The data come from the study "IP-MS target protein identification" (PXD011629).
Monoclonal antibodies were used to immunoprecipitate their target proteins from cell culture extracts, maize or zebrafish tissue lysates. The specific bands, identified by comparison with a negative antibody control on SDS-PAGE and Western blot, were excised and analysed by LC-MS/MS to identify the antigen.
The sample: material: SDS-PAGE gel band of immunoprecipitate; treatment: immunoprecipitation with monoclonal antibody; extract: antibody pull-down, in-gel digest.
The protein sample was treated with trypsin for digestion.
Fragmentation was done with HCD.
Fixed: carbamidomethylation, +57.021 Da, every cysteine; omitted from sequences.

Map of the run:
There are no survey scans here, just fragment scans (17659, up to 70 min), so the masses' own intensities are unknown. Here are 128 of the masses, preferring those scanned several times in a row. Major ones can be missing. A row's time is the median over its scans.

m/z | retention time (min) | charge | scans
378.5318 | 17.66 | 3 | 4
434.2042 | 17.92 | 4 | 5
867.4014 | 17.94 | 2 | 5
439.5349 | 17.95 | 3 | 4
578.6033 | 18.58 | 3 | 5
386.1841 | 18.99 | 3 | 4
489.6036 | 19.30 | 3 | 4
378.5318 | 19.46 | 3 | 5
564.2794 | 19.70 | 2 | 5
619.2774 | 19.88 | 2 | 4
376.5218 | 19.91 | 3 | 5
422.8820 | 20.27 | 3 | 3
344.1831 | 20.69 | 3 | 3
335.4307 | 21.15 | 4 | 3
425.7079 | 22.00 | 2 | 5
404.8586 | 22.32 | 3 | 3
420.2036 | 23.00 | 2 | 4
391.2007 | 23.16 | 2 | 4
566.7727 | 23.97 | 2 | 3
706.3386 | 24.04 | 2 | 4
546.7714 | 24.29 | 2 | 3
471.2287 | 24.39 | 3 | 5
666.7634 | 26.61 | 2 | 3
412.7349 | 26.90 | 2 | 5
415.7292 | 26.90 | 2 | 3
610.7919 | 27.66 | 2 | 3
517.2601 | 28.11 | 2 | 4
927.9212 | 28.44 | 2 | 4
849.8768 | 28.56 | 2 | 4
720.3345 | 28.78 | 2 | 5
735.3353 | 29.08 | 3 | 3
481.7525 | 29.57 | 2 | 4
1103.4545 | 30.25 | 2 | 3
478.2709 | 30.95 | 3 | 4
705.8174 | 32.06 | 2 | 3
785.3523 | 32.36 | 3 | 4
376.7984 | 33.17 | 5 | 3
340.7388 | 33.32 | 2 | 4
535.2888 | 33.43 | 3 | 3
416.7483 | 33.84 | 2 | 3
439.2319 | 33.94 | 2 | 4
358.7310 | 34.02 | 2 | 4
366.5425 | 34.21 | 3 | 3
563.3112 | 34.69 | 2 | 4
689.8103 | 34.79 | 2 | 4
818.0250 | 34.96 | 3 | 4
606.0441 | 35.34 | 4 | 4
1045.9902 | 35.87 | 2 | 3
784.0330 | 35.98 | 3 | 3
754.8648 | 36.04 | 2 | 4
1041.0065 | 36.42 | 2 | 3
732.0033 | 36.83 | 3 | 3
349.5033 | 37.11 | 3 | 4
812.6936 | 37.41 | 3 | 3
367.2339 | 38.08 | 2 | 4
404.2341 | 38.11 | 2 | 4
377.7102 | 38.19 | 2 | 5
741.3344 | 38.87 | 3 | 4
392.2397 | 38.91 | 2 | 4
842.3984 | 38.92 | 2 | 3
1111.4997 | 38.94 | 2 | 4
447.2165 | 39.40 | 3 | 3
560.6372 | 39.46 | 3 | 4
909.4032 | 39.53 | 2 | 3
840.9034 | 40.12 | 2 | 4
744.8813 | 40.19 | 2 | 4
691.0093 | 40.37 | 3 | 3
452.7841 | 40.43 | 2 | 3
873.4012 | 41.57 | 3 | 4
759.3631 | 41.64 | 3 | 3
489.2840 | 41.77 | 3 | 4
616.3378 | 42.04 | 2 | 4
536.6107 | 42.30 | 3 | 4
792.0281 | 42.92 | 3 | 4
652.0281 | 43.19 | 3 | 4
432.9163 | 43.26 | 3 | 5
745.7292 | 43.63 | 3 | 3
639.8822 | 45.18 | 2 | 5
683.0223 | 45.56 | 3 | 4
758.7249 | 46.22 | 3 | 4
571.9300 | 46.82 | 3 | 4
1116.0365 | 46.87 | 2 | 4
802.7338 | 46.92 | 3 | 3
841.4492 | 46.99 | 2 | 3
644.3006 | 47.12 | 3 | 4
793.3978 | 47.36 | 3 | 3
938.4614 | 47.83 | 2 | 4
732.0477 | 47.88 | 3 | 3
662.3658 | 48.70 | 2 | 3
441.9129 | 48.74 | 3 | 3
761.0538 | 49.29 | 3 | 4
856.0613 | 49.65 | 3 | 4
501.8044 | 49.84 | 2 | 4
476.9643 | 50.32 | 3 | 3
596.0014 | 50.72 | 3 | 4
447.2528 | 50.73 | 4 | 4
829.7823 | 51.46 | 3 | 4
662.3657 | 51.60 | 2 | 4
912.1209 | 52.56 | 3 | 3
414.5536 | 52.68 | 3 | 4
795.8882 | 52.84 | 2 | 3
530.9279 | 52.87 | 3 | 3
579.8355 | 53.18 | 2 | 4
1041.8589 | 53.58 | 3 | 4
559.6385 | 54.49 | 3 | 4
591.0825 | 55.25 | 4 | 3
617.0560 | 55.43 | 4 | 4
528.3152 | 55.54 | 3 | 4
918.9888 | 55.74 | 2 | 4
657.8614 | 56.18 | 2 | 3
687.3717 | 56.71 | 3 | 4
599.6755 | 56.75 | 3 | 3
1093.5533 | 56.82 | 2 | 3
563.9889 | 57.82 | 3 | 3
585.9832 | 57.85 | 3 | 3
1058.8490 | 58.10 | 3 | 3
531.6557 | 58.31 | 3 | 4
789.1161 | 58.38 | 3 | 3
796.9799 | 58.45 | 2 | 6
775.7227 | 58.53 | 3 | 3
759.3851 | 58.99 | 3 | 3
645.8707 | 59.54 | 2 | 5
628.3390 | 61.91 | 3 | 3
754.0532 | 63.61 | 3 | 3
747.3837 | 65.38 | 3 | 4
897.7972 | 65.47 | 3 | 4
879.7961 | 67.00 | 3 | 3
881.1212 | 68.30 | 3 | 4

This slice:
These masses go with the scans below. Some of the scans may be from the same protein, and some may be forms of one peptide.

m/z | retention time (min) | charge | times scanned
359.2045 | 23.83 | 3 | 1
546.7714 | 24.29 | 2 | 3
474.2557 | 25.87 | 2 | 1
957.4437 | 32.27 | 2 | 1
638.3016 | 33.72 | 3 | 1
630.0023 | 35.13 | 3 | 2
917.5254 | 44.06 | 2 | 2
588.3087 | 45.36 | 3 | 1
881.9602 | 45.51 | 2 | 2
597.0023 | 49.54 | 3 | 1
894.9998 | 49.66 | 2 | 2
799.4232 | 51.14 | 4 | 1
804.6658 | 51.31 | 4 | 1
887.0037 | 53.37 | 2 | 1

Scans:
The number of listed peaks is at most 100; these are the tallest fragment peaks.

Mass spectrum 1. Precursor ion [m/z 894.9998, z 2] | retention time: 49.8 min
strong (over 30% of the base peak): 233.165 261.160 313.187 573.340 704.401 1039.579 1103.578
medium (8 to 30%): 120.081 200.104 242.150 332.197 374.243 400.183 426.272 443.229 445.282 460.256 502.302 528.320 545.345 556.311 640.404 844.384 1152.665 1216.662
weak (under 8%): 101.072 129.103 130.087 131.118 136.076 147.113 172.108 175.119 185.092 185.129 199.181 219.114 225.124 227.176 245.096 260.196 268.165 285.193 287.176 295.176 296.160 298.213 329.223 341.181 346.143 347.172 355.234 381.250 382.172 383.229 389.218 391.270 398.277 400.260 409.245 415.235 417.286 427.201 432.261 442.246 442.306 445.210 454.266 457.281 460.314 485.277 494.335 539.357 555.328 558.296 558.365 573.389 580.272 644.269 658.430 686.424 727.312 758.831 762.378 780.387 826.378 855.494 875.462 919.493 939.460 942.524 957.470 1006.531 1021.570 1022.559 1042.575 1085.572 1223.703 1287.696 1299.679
Explained peaks: 147.113 (y1) | 260.196 (y2) | 460.314 (y4) | 704.401 (y6) | 919.493 (y8) | 1006.531 (y9) | 1103.578 (y10) | 1216.662 (y11) | 1287.696 (y12) | 261.160 (b2) | 374.243 (b3) | 502.302 (b4) | 573.340 (b5) | 686.424 (b6) | 129.103 (y1-H2O) | 130.087 (y1-NH3) | 442.306 (y4-H2O) | 640.404 (y6-CH4SO) | 855.494 (y8-CH4SO) | 942.524 (y9-CH4SO) | 1039.579 (y10-CH4SO) | 1085.572 (y10-H2O) | 1152.665 (y11-CH4SO) | 1223.703 (y12-CH4SO) | 485.277 (b4-NH3) | 555.328 (b5-H2O) | 556.311 (b5-NH3) | 233.165 (a2) | 545.345 (a5) | 658.430 (a6) | 172.108 (int(QA-CO)) | 185.092 (int(PS)) | 185.129 (int(AI)) | 199.181 (int(IL-CO)) | 200.104 (int(QA)) | 227.176 (int(IL)) | 242.150 (int(LQ)) | 245.096 (int(PM[+15.9949])) | 313.187 (int(LQA)) | 346.143 (int(PM[+15.9949]T)) | 355.234 (int(ILQ)) | 400.183 (int(PSSQ)) | 426.272 (int(ILQA)) | 445.210 (int(PM[+15.9949]TV)) | 558.296 (int(PM[+15.9949]TVL)) | 644.269 (int(PSSQPM[+15.9949])) | 101.072 (Imm-Q) | 120.081 (Imm-F)
Plausible peptides:
#1 FILQAIPSSQPM[+15.9949]TVLK [very strong, 99%]

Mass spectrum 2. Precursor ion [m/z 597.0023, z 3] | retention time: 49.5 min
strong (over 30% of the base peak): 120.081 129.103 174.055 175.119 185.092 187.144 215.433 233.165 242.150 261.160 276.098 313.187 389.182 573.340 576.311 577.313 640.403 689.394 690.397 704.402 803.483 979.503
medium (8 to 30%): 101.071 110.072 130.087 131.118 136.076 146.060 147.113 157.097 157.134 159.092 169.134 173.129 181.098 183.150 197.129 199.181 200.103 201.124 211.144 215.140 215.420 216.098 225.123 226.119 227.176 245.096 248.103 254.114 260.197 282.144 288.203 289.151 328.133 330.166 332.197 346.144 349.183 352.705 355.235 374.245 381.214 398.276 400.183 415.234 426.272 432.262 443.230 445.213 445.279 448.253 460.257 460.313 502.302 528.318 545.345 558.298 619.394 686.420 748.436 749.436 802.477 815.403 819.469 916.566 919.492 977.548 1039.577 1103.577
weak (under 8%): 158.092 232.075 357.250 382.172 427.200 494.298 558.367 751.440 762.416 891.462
Same neutral mass as scan 1, at another charge and at about the same time. Recurring here: scan 1's b5, b6, y1, y2, y4, y6, y8 and y10.
Explained peaks: 147.113 (y1) | 260.197 (y2) | 460.313 (y4) | 704.402 (y6) | 352.705 (y6 2+) | 919.492 (y8) | 1103.577 (y10) | 261.160 (b2) | 374.245 (b3) | 502.302 (b4) | 573.340 (b5) | 686.420 (b6) | 129.103 (y1-H2O) | 130.087 (y1-NH3) | 640.403 (y6-CH4SO) | 1039.577 (y10-CH4SO) | 233.165 (a2) | 545.345 (a5) | 313.187 (int(LQA)) | 328.133 (int(PM[+15.9949]T-H2O)) | 346.144 (int(PM[+15.9949]T)) | 355.235 (int(ILQ)) | 400.183 (int(PSSQ)) | 426.272 (int(ILQA)) | 445.213 (int(PM[+15.9949]TV)) | 558.298 (int(PM[+15.9949]TVL)) | 101.071 (Imm-Q) | 120.081 (Imm-F)
Plausible peptides:
#1 FILQAIPSSQPM[+15.9949]TVLK [very strong, 99%]

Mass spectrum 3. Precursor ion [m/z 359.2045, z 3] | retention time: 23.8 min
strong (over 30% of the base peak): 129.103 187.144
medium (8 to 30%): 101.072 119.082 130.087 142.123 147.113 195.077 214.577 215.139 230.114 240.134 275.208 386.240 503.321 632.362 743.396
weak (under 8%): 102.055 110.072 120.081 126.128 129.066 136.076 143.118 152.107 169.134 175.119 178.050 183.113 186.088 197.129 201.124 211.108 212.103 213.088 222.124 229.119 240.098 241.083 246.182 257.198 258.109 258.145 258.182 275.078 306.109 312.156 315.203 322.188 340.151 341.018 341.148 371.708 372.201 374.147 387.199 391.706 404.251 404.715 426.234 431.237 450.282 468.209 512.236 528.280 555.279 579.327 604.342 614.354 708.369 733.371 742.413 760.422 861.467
Explained peaks: 147.113 (y1) | 275.208 (y2) | 404.251 (y3) | 503.321 (y4) | 632.362 (y5) | 760.422 (y6) | 861.467 (y7) | 431.237 (y7 2+) | 215.139 (b2) | 129.103 (y1-H2O) | 130.087 (y1-NH3) | 257.198 (y2-H2O) | 258.182 (y2-NH3) | 386.240 (y3-H2O) | 614.354 (y5-H2O) | 742.413 (y6-H2O) | 743.396 (y6-NH3) | 371.708 (y6-H2O 2+) | 372.201 (y6-NH3 2+) | 197.129 (b2-H2O) | 426.234 (b4-H2O) | 555.279 (b5-H2O) | 187.144 (a2) | 201.124 (int(EV-CO)) | 211.108 (int(EV-H2O)) | 212.103 (int(TQ-H2O)) | 229.119 (int(EV)) | 230.114 (int(TQ)) | 240.098 (int(QE-H2O)) | 240.134 (int(EK-H2O)) | 258.109 (int(QE)) | 258.145 (int(EK)) | 101.072 (Imm-Q) | 102.055 (Imm-E)
Plausible peptides:
#1 TLTQEVEKK [very strong, 99%]

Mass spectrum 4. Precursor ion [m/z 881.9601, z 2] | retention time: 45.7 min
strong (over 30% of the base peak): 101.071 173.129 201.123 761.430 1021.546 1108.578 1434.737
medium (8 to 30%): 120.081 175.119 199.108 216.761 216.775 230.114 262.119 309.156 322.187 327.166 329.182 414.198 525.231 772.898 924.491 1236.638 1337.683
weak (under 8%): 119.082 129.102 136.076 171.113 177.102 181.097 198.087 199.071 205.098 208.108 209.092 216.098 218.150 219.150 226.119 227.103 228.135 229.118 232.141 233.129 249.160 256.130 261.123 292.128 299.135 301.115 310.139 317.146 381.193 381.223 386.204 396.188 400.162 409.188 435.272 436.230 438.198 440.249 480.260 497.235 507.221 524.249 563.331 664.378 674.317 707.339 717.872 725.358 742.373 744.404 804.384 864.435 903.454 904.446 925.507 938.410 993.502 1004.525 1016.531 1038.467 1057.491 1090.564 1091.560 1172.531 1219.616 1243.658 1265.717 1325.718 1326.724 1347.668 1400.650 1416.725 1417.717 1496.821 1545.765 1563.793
Explained peaks: 175.119 (y1) | 322.187 (y2) | 435.272 (y3) | 563.331 (y4) | 664.378 (y5) | 761.430 (y6) | 924.491 (y7) | 1021.546 (y8) | 1108.578 (y9) | 1236.638 (y10) | 1337.683 (y11) | 1434.737 (y12) | 717.872 (y12 2+) | 201.123 (b2) | 329.182 (b3) | 742.373 (b7) | 744.404 (y6-NH3) | 1004.525 (y8-NH3) | 1090.564 (y9-H2O) | 1091.560 (y9-NH3) | 1219.616 (y10-NH3) | 1416.725 (y12-H2O) | 1417.717 (y12-NH3) | 1545.765 (y13-NH3) | 772.898 (y13-H2O 2+) | 173.129 (a2) | 171.113 (int(PT-CO)) | 181.097 (int(PT-H2O)) | 198.087 (int(QS-H2O)) | 199.108 (int(PT)) | 216.098 (int(QS)) | 226.119 (int(QP)) | 228.135 (int(VQ)) | 230.114 (int(TQ)) | 233.129 (int(PY-CO)) | 261.123 (int(PY)) | 299.135 (int(TQS-H2O)) | 309.156 (int(QPT-H2O)) | 317.146 (int(TQS)) | 327.166 (int(QPT)) | 414.198 (int(PTQS)) | 440.249 (int(PTQL)) | 674.317 (int(PTQSPY)) | 101.071 (Imm-Q) | 120.081 (Imm-F) | 136.076 (Imm-Y)
Plausible peptides:
#1 TVQPTQSPYPTQLFR [very strong, 99%]

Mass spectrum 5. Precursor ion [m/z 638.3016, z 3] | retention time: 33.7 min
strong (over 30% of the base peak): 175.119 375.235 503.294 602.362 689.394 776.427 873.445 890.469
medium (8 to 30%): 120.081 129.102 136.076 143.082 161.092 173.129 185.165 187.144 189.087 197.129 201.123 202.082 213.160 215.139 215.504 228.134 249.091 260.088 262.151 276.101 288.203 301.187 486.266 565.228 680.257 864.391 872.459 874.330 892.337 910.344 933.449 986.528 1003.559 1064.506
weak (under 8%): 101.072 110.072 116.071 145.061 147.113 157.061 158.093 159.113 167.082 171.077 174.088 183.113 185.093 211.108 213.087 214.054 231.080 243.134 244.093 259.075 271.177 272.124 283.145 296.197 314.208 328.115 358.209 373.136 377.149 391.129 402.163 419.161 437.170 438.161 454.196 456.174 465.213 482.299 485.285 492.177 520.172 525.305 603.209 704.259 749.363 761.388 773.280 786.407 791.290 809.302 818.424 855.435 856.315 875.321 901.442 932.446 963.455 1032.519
Explained peaks: 175.119 (y1) | 288.203 (y2) | 375.235 (y3) | 503.294 (y4) | 602.362 (y5) | 689.394 (y6) | 776.427 (y7) | 890.469 (y8) | 1003.559 (y9) | 189.087 (b2) | 437.170 (b4) | 565.228 (b5) | 680.257 (b6) | 809.302 (b7) | 910.344 (b8) | 158.093 (y1-NH3) | 271.177 (y2-NH3) | 358.209 (y3-NH3) | 485.285 (y4-H2O) | 486.266 (y4-NH3) | 872.459 (y8-H2O) | 873.445 (y8-NH3) | 986.528 (y9-NH3) | 171.077 (b2-H2O) | 272.124 (b3-H2O) | 419.161 (b4-H2O) | 791.290 (b7-H2O) | 892.337 (b8-H2O) | 161.092 (a2) | 173.129 (int(SI-CO)) | 174.088 (int(NS-CO)) | 183.113 (int(SI-H2O)) | 187.144 (int(TL-CO)) | 197.129 (int(TL-H2O)) | 201.123 (int(SI)) | 202.082 (int(NS)) | 215.139 (int(TL)) | 228.134 (int(LN)) | 231.080 (int(TM[+15.9949]-H2O)) | 244.093 (int(QD)) | 249.091 (int(TM[+15.9949])) | 276.101 (int(M[+15.9949]Q)) | 373.136 (int(QDE)) | 377.149 (int(TM[+15.9949]Q)) | 391.129 (int(M[+15.9949]QD)) | 492.177 (int(TM[+15.9949]QD)) | 520.172 (int(M[+15.9949]QDE)) | 101.072 (Imm-Q)
Plausible peptides:
#1 TSTM[+15.9949]QDETLNSSVQSIR [very strong, 99%]

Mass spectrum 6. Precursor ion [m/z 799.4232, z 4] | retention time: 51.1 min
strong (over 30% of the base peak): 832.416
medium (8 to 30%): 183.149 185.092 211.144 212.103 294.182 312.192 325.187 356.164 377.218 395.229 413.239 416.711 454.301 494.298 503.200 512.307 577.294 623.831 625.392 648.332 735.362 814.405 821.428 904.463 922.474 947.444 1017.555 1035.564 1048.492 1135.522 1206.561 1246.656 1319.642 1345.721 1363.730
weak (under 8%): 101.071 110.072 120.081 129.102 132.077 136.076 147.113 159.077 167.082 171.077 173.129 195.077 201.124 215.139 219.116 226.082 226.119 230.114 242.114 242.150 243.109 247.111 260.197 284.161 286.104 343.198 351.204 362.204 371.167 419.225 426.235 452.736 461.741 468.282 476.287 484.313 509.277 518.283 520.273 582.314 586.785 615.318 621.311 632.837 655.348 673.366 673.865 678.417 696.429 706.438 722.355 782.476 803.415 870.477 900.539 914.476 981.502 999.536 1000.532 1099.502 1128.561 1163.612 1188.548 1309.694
Explained peaks: 147.113 (y1) | 362.204 (y3) | 419.225 (y4) | 520.273 (y5) | 577.294 (y6) | 648.332 (y7) | 735.362 (y8) | 832.416 (y9) | 416.711 (y9 2+) | 947.444 (y10) | 1048.492 (y11) | 1135.522 (y12) | 1206.561 (y13) | 1319.642 (y14) | 243.109 (b2) | 371.167 (b3) | 621.311 (b5) | 722.355 (b6) | 821.428 (b7) | 922.474 (b8) | 461.741 (b8 2+) | 1035.564 (b9) | 518.283 (b9 2+) | 1163.612 (b10) | 582.314 (b10 2+) | 632.837 (b11 2+) | 1363.730 (b12) | 129.102 (y1-H2O) | 814.405 (y9-H2O) | 1188.548 (y13-H2O) | 226.082 (b2-NH3) | 803.415 (b7-H2O) | 904.463 (b8-H2O) | 452.736 (b8-H2O 2+) | 1017.555 (b9-H2O) | 509.277 (b9-H2O 2+) | 1246.656 (b11-H2O) | 623.831 (b11-H2O 2+) | 1345.721 (b12-H2O) | 673.366 (b12-H2O 2+) | 159.077 (int(AS)) | 167.082 (int(PS-H2O)) | 173.129 (int(TV-CO)) | 183.149 (int(PL-CO)) | 185.092 (int(PS)) | 201.124 (int(TV)) | 211.144 (int(PL)) | 212.103 (int(QT-H2O)) | 215.139 (int(TL)) | 230.114 (int(QT)) | 242.150 (int(QL)) | 294.182 (int(PLT-H2O)) | 312.192 (int(PLT)) | 325.187 (int(TLQ-H2O)) | 343.198 (int(TLQ)) | 413.239 (int(PLTT)) | 426.235 (int(QTVP)) | 512.307 (int(PLTTV)) | 625.392 (int(PLTTVI)) | 101.071 (Imm-Q) | 110.072 (Imm-H) | 673.865 (b12-H2O 2+ isotope)
Plausible peptides:
#1 NQQLHTVTLQTVPLTTVIASTDPSAGTGSQK via the M+1 peak [very strong, 99%]

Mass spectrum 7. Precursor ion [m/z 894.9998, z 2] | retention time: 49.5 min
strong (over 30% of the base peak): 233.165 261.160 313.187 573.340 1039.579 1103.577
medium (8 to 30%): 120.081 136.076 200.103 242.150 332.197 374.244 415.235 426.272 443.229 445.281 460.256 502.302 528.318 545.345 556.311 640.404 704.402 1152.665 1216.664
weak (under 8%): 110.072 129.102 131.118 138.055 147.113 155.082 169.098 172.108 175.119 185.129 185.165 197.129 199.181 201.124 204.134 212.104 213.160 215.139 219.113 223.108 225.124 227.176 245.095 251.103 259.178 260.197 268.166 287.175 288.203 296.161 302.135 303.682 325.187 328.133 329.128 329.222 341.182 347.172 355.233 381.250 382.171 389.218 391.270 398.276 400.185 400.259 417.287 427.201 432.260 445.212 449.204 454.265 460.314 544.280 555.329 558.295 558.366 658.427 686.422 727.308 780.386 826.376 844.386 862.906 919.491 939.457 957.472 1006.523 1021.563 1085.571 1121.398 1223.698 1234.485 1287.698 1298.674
Same precursor as scan 1 and at about the same time. The peaks in common include that scan's y2, y4, y6, y8, y9, y10, y11 and y12.
Explained peaks: 147.113 (y1) | 260.197 (y2) | 460.314 (y4) | 704.402 (y6) | 919.491 (y8) | 1006.523 (y9) | 1103.577 (y10) | 1216.664 (y11) | 1287.698 (y12) | 261.160 (b2) | 374.244 (b3) | 502.302 (b4) | 573.340 (b5) | 686.422 (b6) | 129.102 (y1-H2O) | 640.404 (y6-CH4SO) | 1039.579 (y10-CH4SO) | 1085.571 (y10-H2O) | 1152.665 (y11-CH4SO) | 1223.698 (y12-CH4SO) | 555.329 (b5-H2O) | 556.311 (b5-NH3) | 233.165 (a2) | 545.345 (a5) | 658.427 (a6) | 172.108 (int(QA-CO)) | 185.129 (int(AI)) | 185.165 (int(VL-CO)) | 199.181 (int(IL-CO)) | 200.103 (int(QA)) | 201.124 (int(TV)) | 213.160 (int(VL)) | 227.176 (int(IL)) | 242.150 (int(LQ)) | 245.095 (int(PM[+15.9949])) | 313.187 (int(LQA)) | 355.233 (int(ILQ)) | 400.185 (int(PSSQ)) | 426.272 (int(ILQA)) | 445.212 (int(PM[+15.9949]TV)) | 558.295 (int(PM[+15.9949]TVL)) | 120.081 (Imm-F)
Plausible peptides:
#1 FILQAIPSSQPM[+15.9949]TVLK [very strong, 99%]

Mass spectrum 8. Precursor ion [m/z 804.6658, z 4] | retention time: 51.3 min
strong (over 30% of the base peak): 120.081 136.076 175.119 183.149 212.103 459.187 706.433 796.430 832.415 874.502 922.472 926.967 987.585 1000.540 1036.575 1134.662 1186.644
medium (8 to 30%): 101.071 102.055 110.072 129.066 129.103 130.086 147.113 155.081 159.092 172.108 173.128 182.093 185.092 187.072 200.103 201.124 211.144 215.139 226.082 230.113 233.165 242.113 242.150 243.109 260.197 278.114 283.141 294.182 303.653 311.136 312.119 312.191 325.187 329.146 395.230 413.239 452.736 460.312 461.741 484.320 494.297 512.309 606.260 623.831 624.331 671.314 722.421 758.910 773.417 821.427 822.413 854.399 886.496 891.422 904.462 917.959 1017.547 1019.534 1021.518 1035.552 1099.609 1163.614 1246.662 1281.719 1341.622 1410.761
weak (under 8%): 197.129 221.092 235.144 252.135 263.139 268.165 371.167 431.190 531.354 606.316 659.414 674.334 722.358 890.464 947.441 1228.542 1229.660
Explained peaks: 147.113 (y1) | 832.415 (y9) | 1228.542 (y13) | 1341.622 (y14) | 671.314 (y14 2+) | 926.967 (y19 2+) | 243.109 (b2) | 371.167 (b3) | 722.358 (b6) | 821.427 (b7) | 922.472 (b8) | 461.741 (b8 2+) | 1035.552 (b9) | 1163.614 (b10) | 129.103 (y1-H2O) | 130.086 (y1-NH3) | 606.260 (y13-NH3 2+) | 917.959 (y19-H2O 2+) | 226.082 (b2-NH3) | 904.462 (b8-H2O) | 452.736 (b8-H2O 2+) | 1017.547 (b9-H2O) | 1246.662 (b11-H2O) | 623.831 (b11-H2O 2+) | 212.103 (int(AGT-H2O)) | 230.113 (int(AGT)) | 294.182 (int(PLT-H2O)) | 312.191 (int(PLT)) | 413.239 (int(PLTT)) | 512.309 (int(PLTTV)) | 101.071 (Imm-Q) | 110.072 (Imm-H)
Plausible peptides:
#1 NQQLHTVTLQTVPLTTVIASTDPSAGTGSQK + a sodium ion in place of a proton (+21.982 Da) (site open) [weak, 40%]

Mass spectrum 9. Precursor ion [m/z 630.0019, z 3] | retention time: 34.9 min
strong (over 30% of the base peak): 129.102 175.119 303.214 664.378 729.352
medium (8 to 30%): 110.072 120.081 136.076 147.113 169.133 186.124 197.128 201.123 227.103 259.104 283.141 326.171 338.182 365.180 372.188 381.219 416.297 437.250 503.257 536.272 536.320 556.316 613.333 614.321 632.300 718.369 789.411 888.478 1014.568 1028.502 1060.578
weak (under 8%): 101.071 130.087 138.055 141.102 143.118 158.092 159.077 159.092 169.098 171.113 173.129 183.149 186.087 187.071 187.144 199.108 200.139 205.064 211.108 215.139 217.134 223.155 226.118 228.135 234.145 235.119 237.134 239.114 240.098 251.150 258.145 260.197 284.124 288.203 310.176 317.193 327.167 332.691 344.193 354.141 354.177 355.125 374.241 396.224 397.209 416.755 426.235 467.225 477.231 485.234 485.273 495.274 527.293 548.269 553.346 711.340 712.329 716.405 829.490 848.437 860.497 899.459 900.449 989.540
Explained peaks: 175.119 (y1) | 317.193 (y3) | 503.257 (y5) | 632.300 (y6) | 729.352 (y7) | 365.180 (y7 2+) | 899.459 (y9) | 1028.502 (y10) | 201.123 (b2) | 338.182 (b3) | 437.250 (b4) | 536.320 (b5) | 664.378 (b6) | 332.691 (b6 2+) | 381.219 (b7 2+) | 860.497 (b8) | 989.540 (b9) | 495.274 (b9 2+) | 1060.578 (b10) | 158.092 (y1-NH3) | 711.340 (y7-H2O) | 712.329 (y7-NH3) | 848.437 (b17-H2O 2+) | 173.129 (a2) | 143.118 (int(AV-CO)) | 159.077 (int(EG-CO)) | 169.133 (int(PV-CO)) | 171.113 (int(AV)) | 187.071 (int(EG)) | 197.128 (int(PV)) | 199.108 (int(PE-CO)) | 200.139 (int(VQ-CO)) | 226.118 (int(QP)) | 227.103 (int(PE)) | 228.135 (int(VQ)) | 237.134 (int(VH)) | 284.124 (int(PEG)) | 326.171 (int(PVQ[+0.9840])) | 397.209 (int(PVQ[+0.9840]A)) | 101.071 (Imm-Q) | 110.072 (Imm-H)
Plausible peptides:
#1 TVHVVQPVQ[+0.9840]AVPEGEAAR [very strong, 99%]

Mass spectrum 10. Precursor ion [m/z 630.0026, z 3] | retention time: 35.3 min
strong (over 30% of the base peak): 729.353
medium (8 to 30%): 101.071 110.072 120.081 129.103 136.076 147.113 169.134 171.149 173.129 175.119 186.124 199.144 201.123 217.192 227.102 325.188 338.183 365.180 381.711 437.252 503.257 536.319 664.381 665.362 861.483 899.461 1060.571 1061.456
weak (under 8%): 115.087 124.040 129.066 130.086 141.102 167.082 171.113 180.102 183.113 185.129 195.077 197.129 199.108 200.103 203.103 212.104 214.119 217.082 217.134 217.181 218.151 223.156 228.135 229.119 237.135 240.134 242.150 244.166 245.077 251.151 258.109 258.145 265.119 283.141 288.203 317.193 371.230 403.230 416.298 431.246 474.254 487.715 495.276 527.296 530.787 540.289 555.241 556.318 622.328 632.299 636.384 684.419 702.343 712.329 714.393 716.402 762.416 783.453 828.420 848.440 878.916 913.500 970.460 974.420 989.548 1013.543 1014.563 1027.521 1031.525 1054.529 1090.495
The same precursor as scan 9 and at about the same time. A modification may sit on another residue here, which would move the fragments between the two sites. The peaks in common include scan 9's b10, y1, y3, y5, y6, y7, y7 2+ and y9.
Explained peaks: 175.119 (y1) | 317.193 (y3) | 503.257 (y5) | 632.299 (y6) | 729.353 (y7) | 365.180 (y7 2+) | 828.420 (y8) | 899.461 (y9) | 1027.521 (y10) | 201.123 (b2) | 338.183 (b3) | 437.252 (b4) | 536.319 (b5) | 665.362 (b6) | 762.416 (b7) | 381.711 (b7 2+) | 861.483 (b8) | 431.246 (b8 2+) | 989.548 (b9) | 495.276 (b9 2+) | 1060.571 (b10) | 530.787 (b10 2+) | 712.329 (y7-NH3) | 183.113 (b2-H2O) | 848.440 (b17-H2O 2+) | 173.129 (a2) | 169.134 (int(PV-CO)) | 171.113 (int(AV)) | 171.149 (int(VV-CO)) | 197.129 (int(PV)) | 199.108 (int(Q[+0.9840]P-CO)) | 199.144 (int(VV)) | 200.103 (int(QA)) | 227.102 (int(Q[+0.9840]P)) | 228.135 (int(VQ)) | 229.119 (int(VQ[+0.9840])) | 237.135 (int(VH)) | 258.109 (int(GEA)) | 325.188 (int(PVQ)) | 555.241 (int(PEGEAA)) | 101.071 (Imm-Q) | 110.072 (Imm-H)
Plausible peptides:
#1 TVHVVQ[+0.9840]PVQAVPEGEAAR [very strong, 99%]

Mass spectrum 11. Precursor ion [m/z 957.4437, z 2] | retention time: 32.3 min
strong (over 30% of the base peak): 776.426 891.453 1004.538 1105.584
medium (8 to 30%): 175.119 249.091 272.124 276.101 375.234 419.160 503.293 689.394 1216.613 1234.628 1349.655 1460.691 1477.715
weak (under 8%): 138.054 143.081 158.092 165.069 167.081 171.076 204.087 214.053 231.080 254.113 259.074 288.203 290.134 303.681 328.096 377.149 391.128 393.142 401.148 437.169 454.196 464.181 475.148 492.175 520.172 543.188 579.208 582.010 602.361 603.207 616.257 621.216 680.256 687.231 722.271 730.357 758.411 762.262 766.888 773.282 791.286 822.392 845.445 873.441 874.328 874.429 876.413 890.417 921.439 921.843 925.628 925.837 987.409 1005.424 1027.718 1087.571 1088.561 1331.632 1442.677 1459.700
Against scan 5, this peptide measures about 0.99 Da heavier. Recurring here: scan 5's b6, y1, y2, y3, y4, y5, y6 and y7. Moved by the same mass: that scan's y8 to 891.453, y9 to 1004.538.
Explained peaks: 175.119 (y1) | 288.203 (y2) | 375.234 (y3) | 503.293 (y4) | 602.361 (y5) | 689.394 (y6) | 776.426 (y7) | 891.453 (y8) | 1004.538 (y9) | 1105.584 (y10) | 1234.628 (y11) | 1349.655 (y12) | 1477.715 (y13) | 290.134 (b3) | 437.169 (b4) | 680.256 (b6) | 158.092 (y1-NH3) | 758.411 (y7-H2O) | 873.441 (y8-H2O) | 874.429 (y8-NH3) | 1087.571 (y10-H2O) | 1088.561 (y10-NH3) | 1216.613 (y11-H2O) | 1331.632 (y12-H2O) | 1459.700 (y13-H2O) | 1460.691 (y13-NH3) | 730.357 (y13-H2O 2+) | 171.076 (b2-H2O) | 272.124 (b3-H2O) | 419.160 (b4-H2O) | 616.257 (b6-CH4SO) | 791.286 (b7-H2O) | 1005.424 (b9-H2O) | 231.080 (int(TM[+15.9949]-H2O)) | 249.091 (int(TM[+15.9949])) | 276.101 (int(M[+15.9949]Q)) | 377.149 (int(TM[+15.9949]Q)) | 391.128 (int(M[+15.9949]QD)) | 464.181 (int(STM[+15.9949]Q)) | 492.175 (int(TM[+15.9949]QD)) | 520.172 (int(M[+15.9949]QDE))
Plausible peptides:
#1 TSTM[+15.9949]QDETLN[+0.9840]SSVQSIR [very strong, 99%]

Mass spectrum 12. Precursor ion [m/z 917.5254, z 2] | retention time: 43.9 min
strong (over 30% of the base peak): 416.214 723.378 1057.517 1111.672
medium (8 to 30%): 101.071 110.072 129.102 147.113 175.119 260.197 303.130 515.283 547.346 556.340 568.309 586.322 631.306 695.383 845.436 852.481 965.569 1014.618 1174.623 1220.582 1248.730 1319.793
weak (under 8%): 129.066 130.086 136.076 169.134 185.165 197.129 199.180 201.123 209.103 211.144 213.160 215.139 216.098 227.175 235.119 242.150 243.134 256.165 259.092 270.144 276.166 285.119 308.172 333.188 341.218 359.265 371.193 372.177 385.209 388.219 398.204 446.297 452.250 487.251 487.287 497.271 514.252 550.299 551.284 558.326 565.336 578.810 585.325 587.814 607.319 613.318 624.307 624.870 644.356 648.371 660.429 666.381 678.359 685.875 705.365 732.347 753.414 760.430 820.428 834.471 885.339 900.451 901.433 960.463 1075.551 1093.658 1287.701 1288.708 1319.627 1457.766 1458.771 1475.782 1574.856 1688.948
Explained peaks: 147.113 (y1) | 260.197 (y2) | 359.265 (y3) | 446.297 (y4) | 547.346 (y5) | 660.429 (y6) | 1014.618 (y10) | 1111.672 (y11) | 556.340 (y11 2+) | 1248.730 (y12) | 624.870 (y12 2+) | 303.130 (b3) | 416.214 (b4) | 515.283 (b5) | 586.322 (b6) | 723.378 (b7) | 820.428 (b8) | 1075.551 (b11) | 1174.623 (b12) | 587.814 (b12 2+) | 1287.701 (b13) | 644.356 (b13 2+) | 1475.782 (b15) | 1574.856 (b16) | 129.102 (y1-H2O) | 130.086 (y1-NH3) | 1093.658 (y11-H2O) | 285.119 (b3-H2O) | 398.204 (b4-H2O) | 497.271 (b5-H2O) | 568.309 (b6-H2O) | 705.365 (b7-H2O) | 900.451 (b9-NH3) | 578.810 (b12-H2O 2+) | 685.875 (b14-H2O 2+) | 1457.766 (b15-H2O) | 1458.771 (b15-NH3) | 388.219 (a4) | 487.287 (a5) | 558.326 (a6) | 695.383 (a7) | 185.165 (int(LV-CO)) | 197.129 (int(IT-H2O)) | 201.123 (int(TV)) | 209.103 (int(AH)) | 213.160 (int(LV)) | 215.139 (int(IT)) | 216.098 (int(SQ)) | 235.119 (int(HP)) | 242.150 (int(QL)) | 308.172 (int(VAH)) | 341.218 (int(QLV)) | 452.250 (int(PPGTV)) | 565.336 (int(PPGTVI)) | 101.071 (Imm-Q) | 110.072 (Imm-H) | 1288.708 (b13 isotope)
Plausible peptides:
#1 SSQLVAHPPGTVITSVIK [very strong, 99%]
Probably mixed in: AALEEVYPDLTPEETR/2 at m/z 916.95, with 175.119 (y1) | 256.165 (b3) | 276.166 (y2) | 385.209 (b4) | 514.252 (b5) | 613.318 (b6) | 631.306 (y5) | 732.347 (y6) | 845.436 (y7) | 960.463 (y8) | 1057.517 (y9) | 1220.582 (y10)

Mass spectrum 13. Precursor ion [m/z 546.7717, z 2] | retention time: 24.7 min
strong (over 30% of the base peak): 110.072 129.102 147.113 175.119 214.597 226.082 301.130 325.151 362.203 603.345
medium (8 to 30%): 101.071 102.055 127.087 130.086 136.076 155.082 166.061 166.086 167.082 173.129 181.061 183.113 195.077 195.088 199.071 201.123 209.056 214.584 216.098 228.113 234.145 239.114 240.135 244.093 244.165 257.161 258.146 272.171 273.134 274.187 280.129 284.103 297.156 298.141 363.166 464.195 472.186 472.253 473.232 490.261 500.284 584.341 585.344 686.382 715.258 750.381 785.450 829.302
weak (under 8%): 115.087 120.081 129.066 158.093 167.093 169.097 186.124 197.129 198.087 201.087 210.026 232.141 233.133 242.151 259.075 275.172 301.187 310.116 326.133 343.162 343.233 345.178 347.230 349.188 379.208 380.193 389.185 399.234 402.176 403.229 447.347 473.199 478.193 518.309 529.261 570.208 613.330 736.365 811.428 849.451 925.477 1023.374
Explained peaks: 147.113 (y1) | 275.172 (y2) | 362.203 (y3) | 490.261 (y4) | 603.345 (y5) | 750.381 (y6) | 849.451 (y7) | 244.093 (b2) | 343.162 (b3) | 129.102 (y1-H2O) | 130.086 (y1-NH3) | 257.161 (y2-H2O) | 258.146 (y2-NH3) | 345.178 (y3-NH3) | 472.253 (y4-H2O) | 473.232 (y4-NH3) | 686.382 (y6-CH4SO) | 785.450 (y7-CH4SO) | 226.082 (b2-H2O) | 325.151 (b3-H2O) | 326.133 (b3-NH3) | 472.186 (b4-H2O) | 102.055 (a1) | 216.098 (a2) | 389.185 (int(M[+15.9949]LQ)) | 101.071 (Imm-Q)
Plausible peptides:
#1 ENVM[+15.9949]LQSQK [very strong, 99%]

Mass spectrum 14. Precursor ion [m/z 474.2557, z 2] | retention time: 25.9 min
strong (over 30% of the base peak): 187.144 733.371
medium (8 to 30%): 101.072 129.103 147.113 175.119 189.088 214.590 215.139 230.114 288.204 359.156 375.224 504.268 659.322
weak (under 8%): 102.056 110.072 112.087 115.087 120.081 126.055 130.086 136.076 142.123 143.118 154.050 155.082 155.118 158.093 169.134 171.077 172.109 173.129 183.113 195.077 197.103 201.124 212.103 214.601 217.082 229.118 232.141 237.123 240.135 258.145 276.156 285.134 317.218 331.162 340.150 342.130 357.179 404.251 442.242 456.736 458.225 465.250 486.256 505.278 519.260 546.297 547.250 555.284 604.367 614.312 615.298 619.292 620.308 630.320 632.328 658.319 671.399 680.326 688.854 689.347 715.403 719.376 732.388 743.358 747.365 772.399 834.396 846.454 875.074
Relative to scan 3, this peptide measures about 128.09 Da lighter. Recurring here: scan 3's b2 and y1. Shifted by that mass: scan 3's y3 to 276.156 (y2 here), y4 to 375.224 (y3 here), y5 to 504.268 (y4 here), y6 to 632.328 (y5 here), y7 to 733.371 (y6 here).
Explained peaks: 147.113 (y1) | 276.156 (y2) | 375.224 (y3) | 504.268 (y4) | 632.328 (y5) | 733.371 (y6) | 846.454 (y7) | 215.139 (b2) | 129.103 (y1-H2O) | 130.086 (y1-NH3) | 258.145 (y2-H2O) | 486.256 (y4-H2O) | 614.312 (y5-H2O) | 615.298 (y5-NH3) | 555.284 (b5-H2O) | 187.144 (a2) | 465.250 (parent-H2O 2+) | 201.124 (int(EV-CO)) | 212.103 (int(TQ-H2O)) | 229.118 (int(EV)) | 230.114 (int(TQ)) | 357.179 (int(QEV)) | 359.156 (int(TQE)) | 458.225 (int(TQEV)) | 101.072 (Imm-Q) | 102.056 (Imm-E)
Plausible peptides:
#1 TLTQEVEK [very strong, 99%]

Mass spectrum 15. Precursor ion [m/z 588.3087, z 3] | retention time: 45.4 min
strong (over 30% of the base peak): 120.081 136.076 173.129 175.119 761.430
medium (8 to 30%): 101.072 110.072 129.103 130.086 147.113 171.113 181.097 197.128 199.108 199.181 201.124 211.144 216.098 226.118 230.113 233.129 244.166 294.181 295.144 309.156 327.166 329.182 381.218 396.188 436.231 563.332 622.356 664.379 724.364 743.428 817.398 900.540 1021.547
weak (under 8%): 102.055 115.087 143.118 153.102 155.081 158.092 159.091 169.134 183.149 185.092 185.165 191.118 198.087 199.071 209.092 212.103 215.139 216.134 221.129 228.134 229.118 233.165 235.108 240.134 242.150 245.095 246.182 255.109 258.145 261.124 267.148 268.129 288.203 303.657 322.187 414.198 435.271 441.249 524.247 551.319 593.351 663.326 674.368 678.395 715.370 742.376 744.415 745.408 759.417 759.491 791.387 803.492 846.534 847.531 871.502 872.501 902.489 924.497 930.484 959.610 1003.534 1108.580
Same neutral mass as scan 4, at another charge and at about the same time. The peaks in common include scan 4's y2, y3, y4, y5, y6, y7, y8 and y9.
Explained peaks: 175.119 (y1) | 322.187 (y2) | 435.271 (y3) | 563.332 (y4) | 664.379 (y5) | 761.430 (y6) | 381.218 (y6 2+) | 924.497 (y7) | 1021.547 (y8) | 1108.580 (y9) | 201.124 (b2) | 329.182 (b3) | 742.376 (b7) | 158.092 (y1-NH3) | 743.428 (y6-H2O) | 1003.534 (y8-H2O) | 724.364 (b7-H2O) | 173.129 (a2) | 171.113 (int(PT-CO)) | 181.097 (int(PT-H2O)) | 185.092 (int(SP)) | 198.087 (int(QS-H2O)) | 199.108 (int(PT)) | 212.103 (int(TQ-H2O)) | 216.098 (int(QS)) | 226.118 (int(QP)) | 228.134 (int(VQ)) | 230.113 (int(TQ)) | 233.129 (int(PY-CO)) | 242.150 (int(QL)) | 261.124 (int(PY)) | 309.156 (int(QPT-H2O)) | 327.166 (int(QPT)) | 414.198 (int(PTQS)) | 101.072 (Imm-Q) | 120.081 (Imm-F) | 136.076 (Imm-Y)
Plausible peptides:
#1 TVQPTQSPYPTQLFR [very strong, 99%]

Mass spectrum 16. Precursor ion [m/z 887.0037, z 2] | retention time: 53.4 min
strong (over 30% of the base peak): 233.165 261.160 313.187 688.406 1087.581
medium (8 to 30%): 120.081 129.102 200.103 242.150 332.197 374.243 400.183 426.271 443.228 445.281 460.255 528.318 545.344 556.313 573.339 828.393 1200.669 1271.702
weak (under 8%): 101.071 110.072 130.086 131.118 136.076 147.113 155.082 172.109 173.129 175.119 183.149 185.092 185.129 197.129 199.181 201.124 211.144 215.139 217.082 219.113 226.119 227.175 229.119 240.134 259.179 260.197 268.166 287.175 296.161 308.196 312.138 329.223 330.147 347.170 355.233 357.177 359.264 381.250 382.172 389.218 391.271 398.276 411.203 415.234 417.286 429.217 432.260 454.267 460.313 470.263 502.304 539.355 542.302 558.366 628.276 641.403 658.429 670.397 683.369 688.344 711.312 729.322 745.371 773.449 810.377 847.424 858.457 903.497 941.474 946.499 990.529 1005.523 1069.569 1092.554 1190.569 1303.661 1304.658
Relative to scan 1, this peptide measures about 15.99 Da lighter. The peaks in common include that scan's b2, b3, b4, b5, y1, y2 and y4. Shifted by that mass: that scan's y6 to 688.406, y8 to 903.497, y9 to 990.529, y10 to 1087.581, y11 to 1200.669.
Explained peaks: 147.113 (y1) | 260.197 (y2) | 359.264 (y3) | 460.313 (y4) | 688.406 (y6) | 903.497 (y8) | 990.529 (y9) | 1087.581 (y10) | 1200.669 (y11) | 1271.702 (y12) | 261.160 (b2) | 374.243 (b3) | 502.304 (b4) | 573.339 (b5) | 129.102 (y1-H2O) | 130.086 (y1-NH3) | 670.397 (y6-H2O) | 1069.569 (y10-H2O) | 556.313 (b5-NH3) | 233.165 (a2) | 545.344 (a5) | 172.109 (int(QA-CO)) | 173.129 (int(TV-CO)) | 183.149 (int(IP-CO)) | 185.092 (int(PS)) | 185.129 (int(AI)) | 199.181 (int(IL-CO)) | 200.103 (int(QA)) | 201.124 (int(TV)) | 211.144 (int(IP)) | 226.119 (int(QP)) | 227.175 (int(IL)) | 242.150 (int(LQ)) | 312.138 (int(PMT-H2O)) | 313.187 (int(LQA)) | 330.147 (int(PMT)) | 355.233 (int(ILQ)) | 400.183 (int(PSSQ)) | 426.271 (int(ILQA)) | 429.217 (int(PMTV)) | 542.302 (int(PMTVL)) | 628.276 (int(PSSQPM)) | 101.071 (Imm-Q) | 120.081 (Imm-F)
Plausible peptides:
#1 FILQAIPSSQPMTVLK [very strong, 99%]

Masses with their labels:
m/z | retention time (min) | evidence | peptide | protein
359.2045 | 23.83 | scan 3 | TLTQEVEKK | ELF1
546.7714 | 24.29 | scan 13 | ENVM[+15.9949]LQSQK | ELF1
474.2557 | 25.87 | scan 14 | TLTQEVEK | ELF1
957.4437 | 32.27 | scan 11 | TSTM[+15.9949]QDETLN[+0.9840]SSVQSIR | ELF1
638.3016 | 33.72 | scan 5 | TSTM[+15.9949]QDETLNSSVQSIR | ELF1
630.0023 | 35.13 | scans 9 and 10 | TVHVVQPVQ[+0.9840]AVPEGEAAR | ELF1
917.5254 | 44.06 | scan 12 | SSQLVAHPPGTVITSVIK | ELF1
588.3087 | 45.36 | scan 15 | TVQPTQSPYPTQLFR | ELF1
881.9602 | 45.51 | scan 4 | TVQPTQSPYPTQLFR | ELF1
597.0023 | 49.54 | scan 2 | FILQAIPSSQPM[+15.9949]TVLK | ELF1
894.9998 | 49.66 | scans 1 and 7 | FILQAIPSSQPM[+15.9949]TVLK | ELF1
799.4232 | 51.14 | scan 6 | NQQLHTVTLQTVPLTTVIASTDPSAGTGSQK via the M+1 peak | ELF1
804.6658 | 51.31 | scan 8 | NQQLHTVTLQTVPLTTVIASTDPSAGTGSQK with a sodium ion in place of a proton (+21.982 Da); the site is not settled (only a guess) | ELF1, if the peptide is right
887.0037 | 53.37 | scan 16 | FILQAIPSSQPMTVLK | ELF1

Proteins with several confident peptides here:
- Scans 1, 2, 3, 4, 5, 6, 7, 9, 10, 11, 12, 13, 14, 15 and 16: 9 peptides of ETS-related transcription factor Elf-1 (ELF1, P32519, Homo sapiens). These scans cover residues 370-419, 435-490, 541-558 and 564-572 of its 619 residues. Scan 8 may belong here too.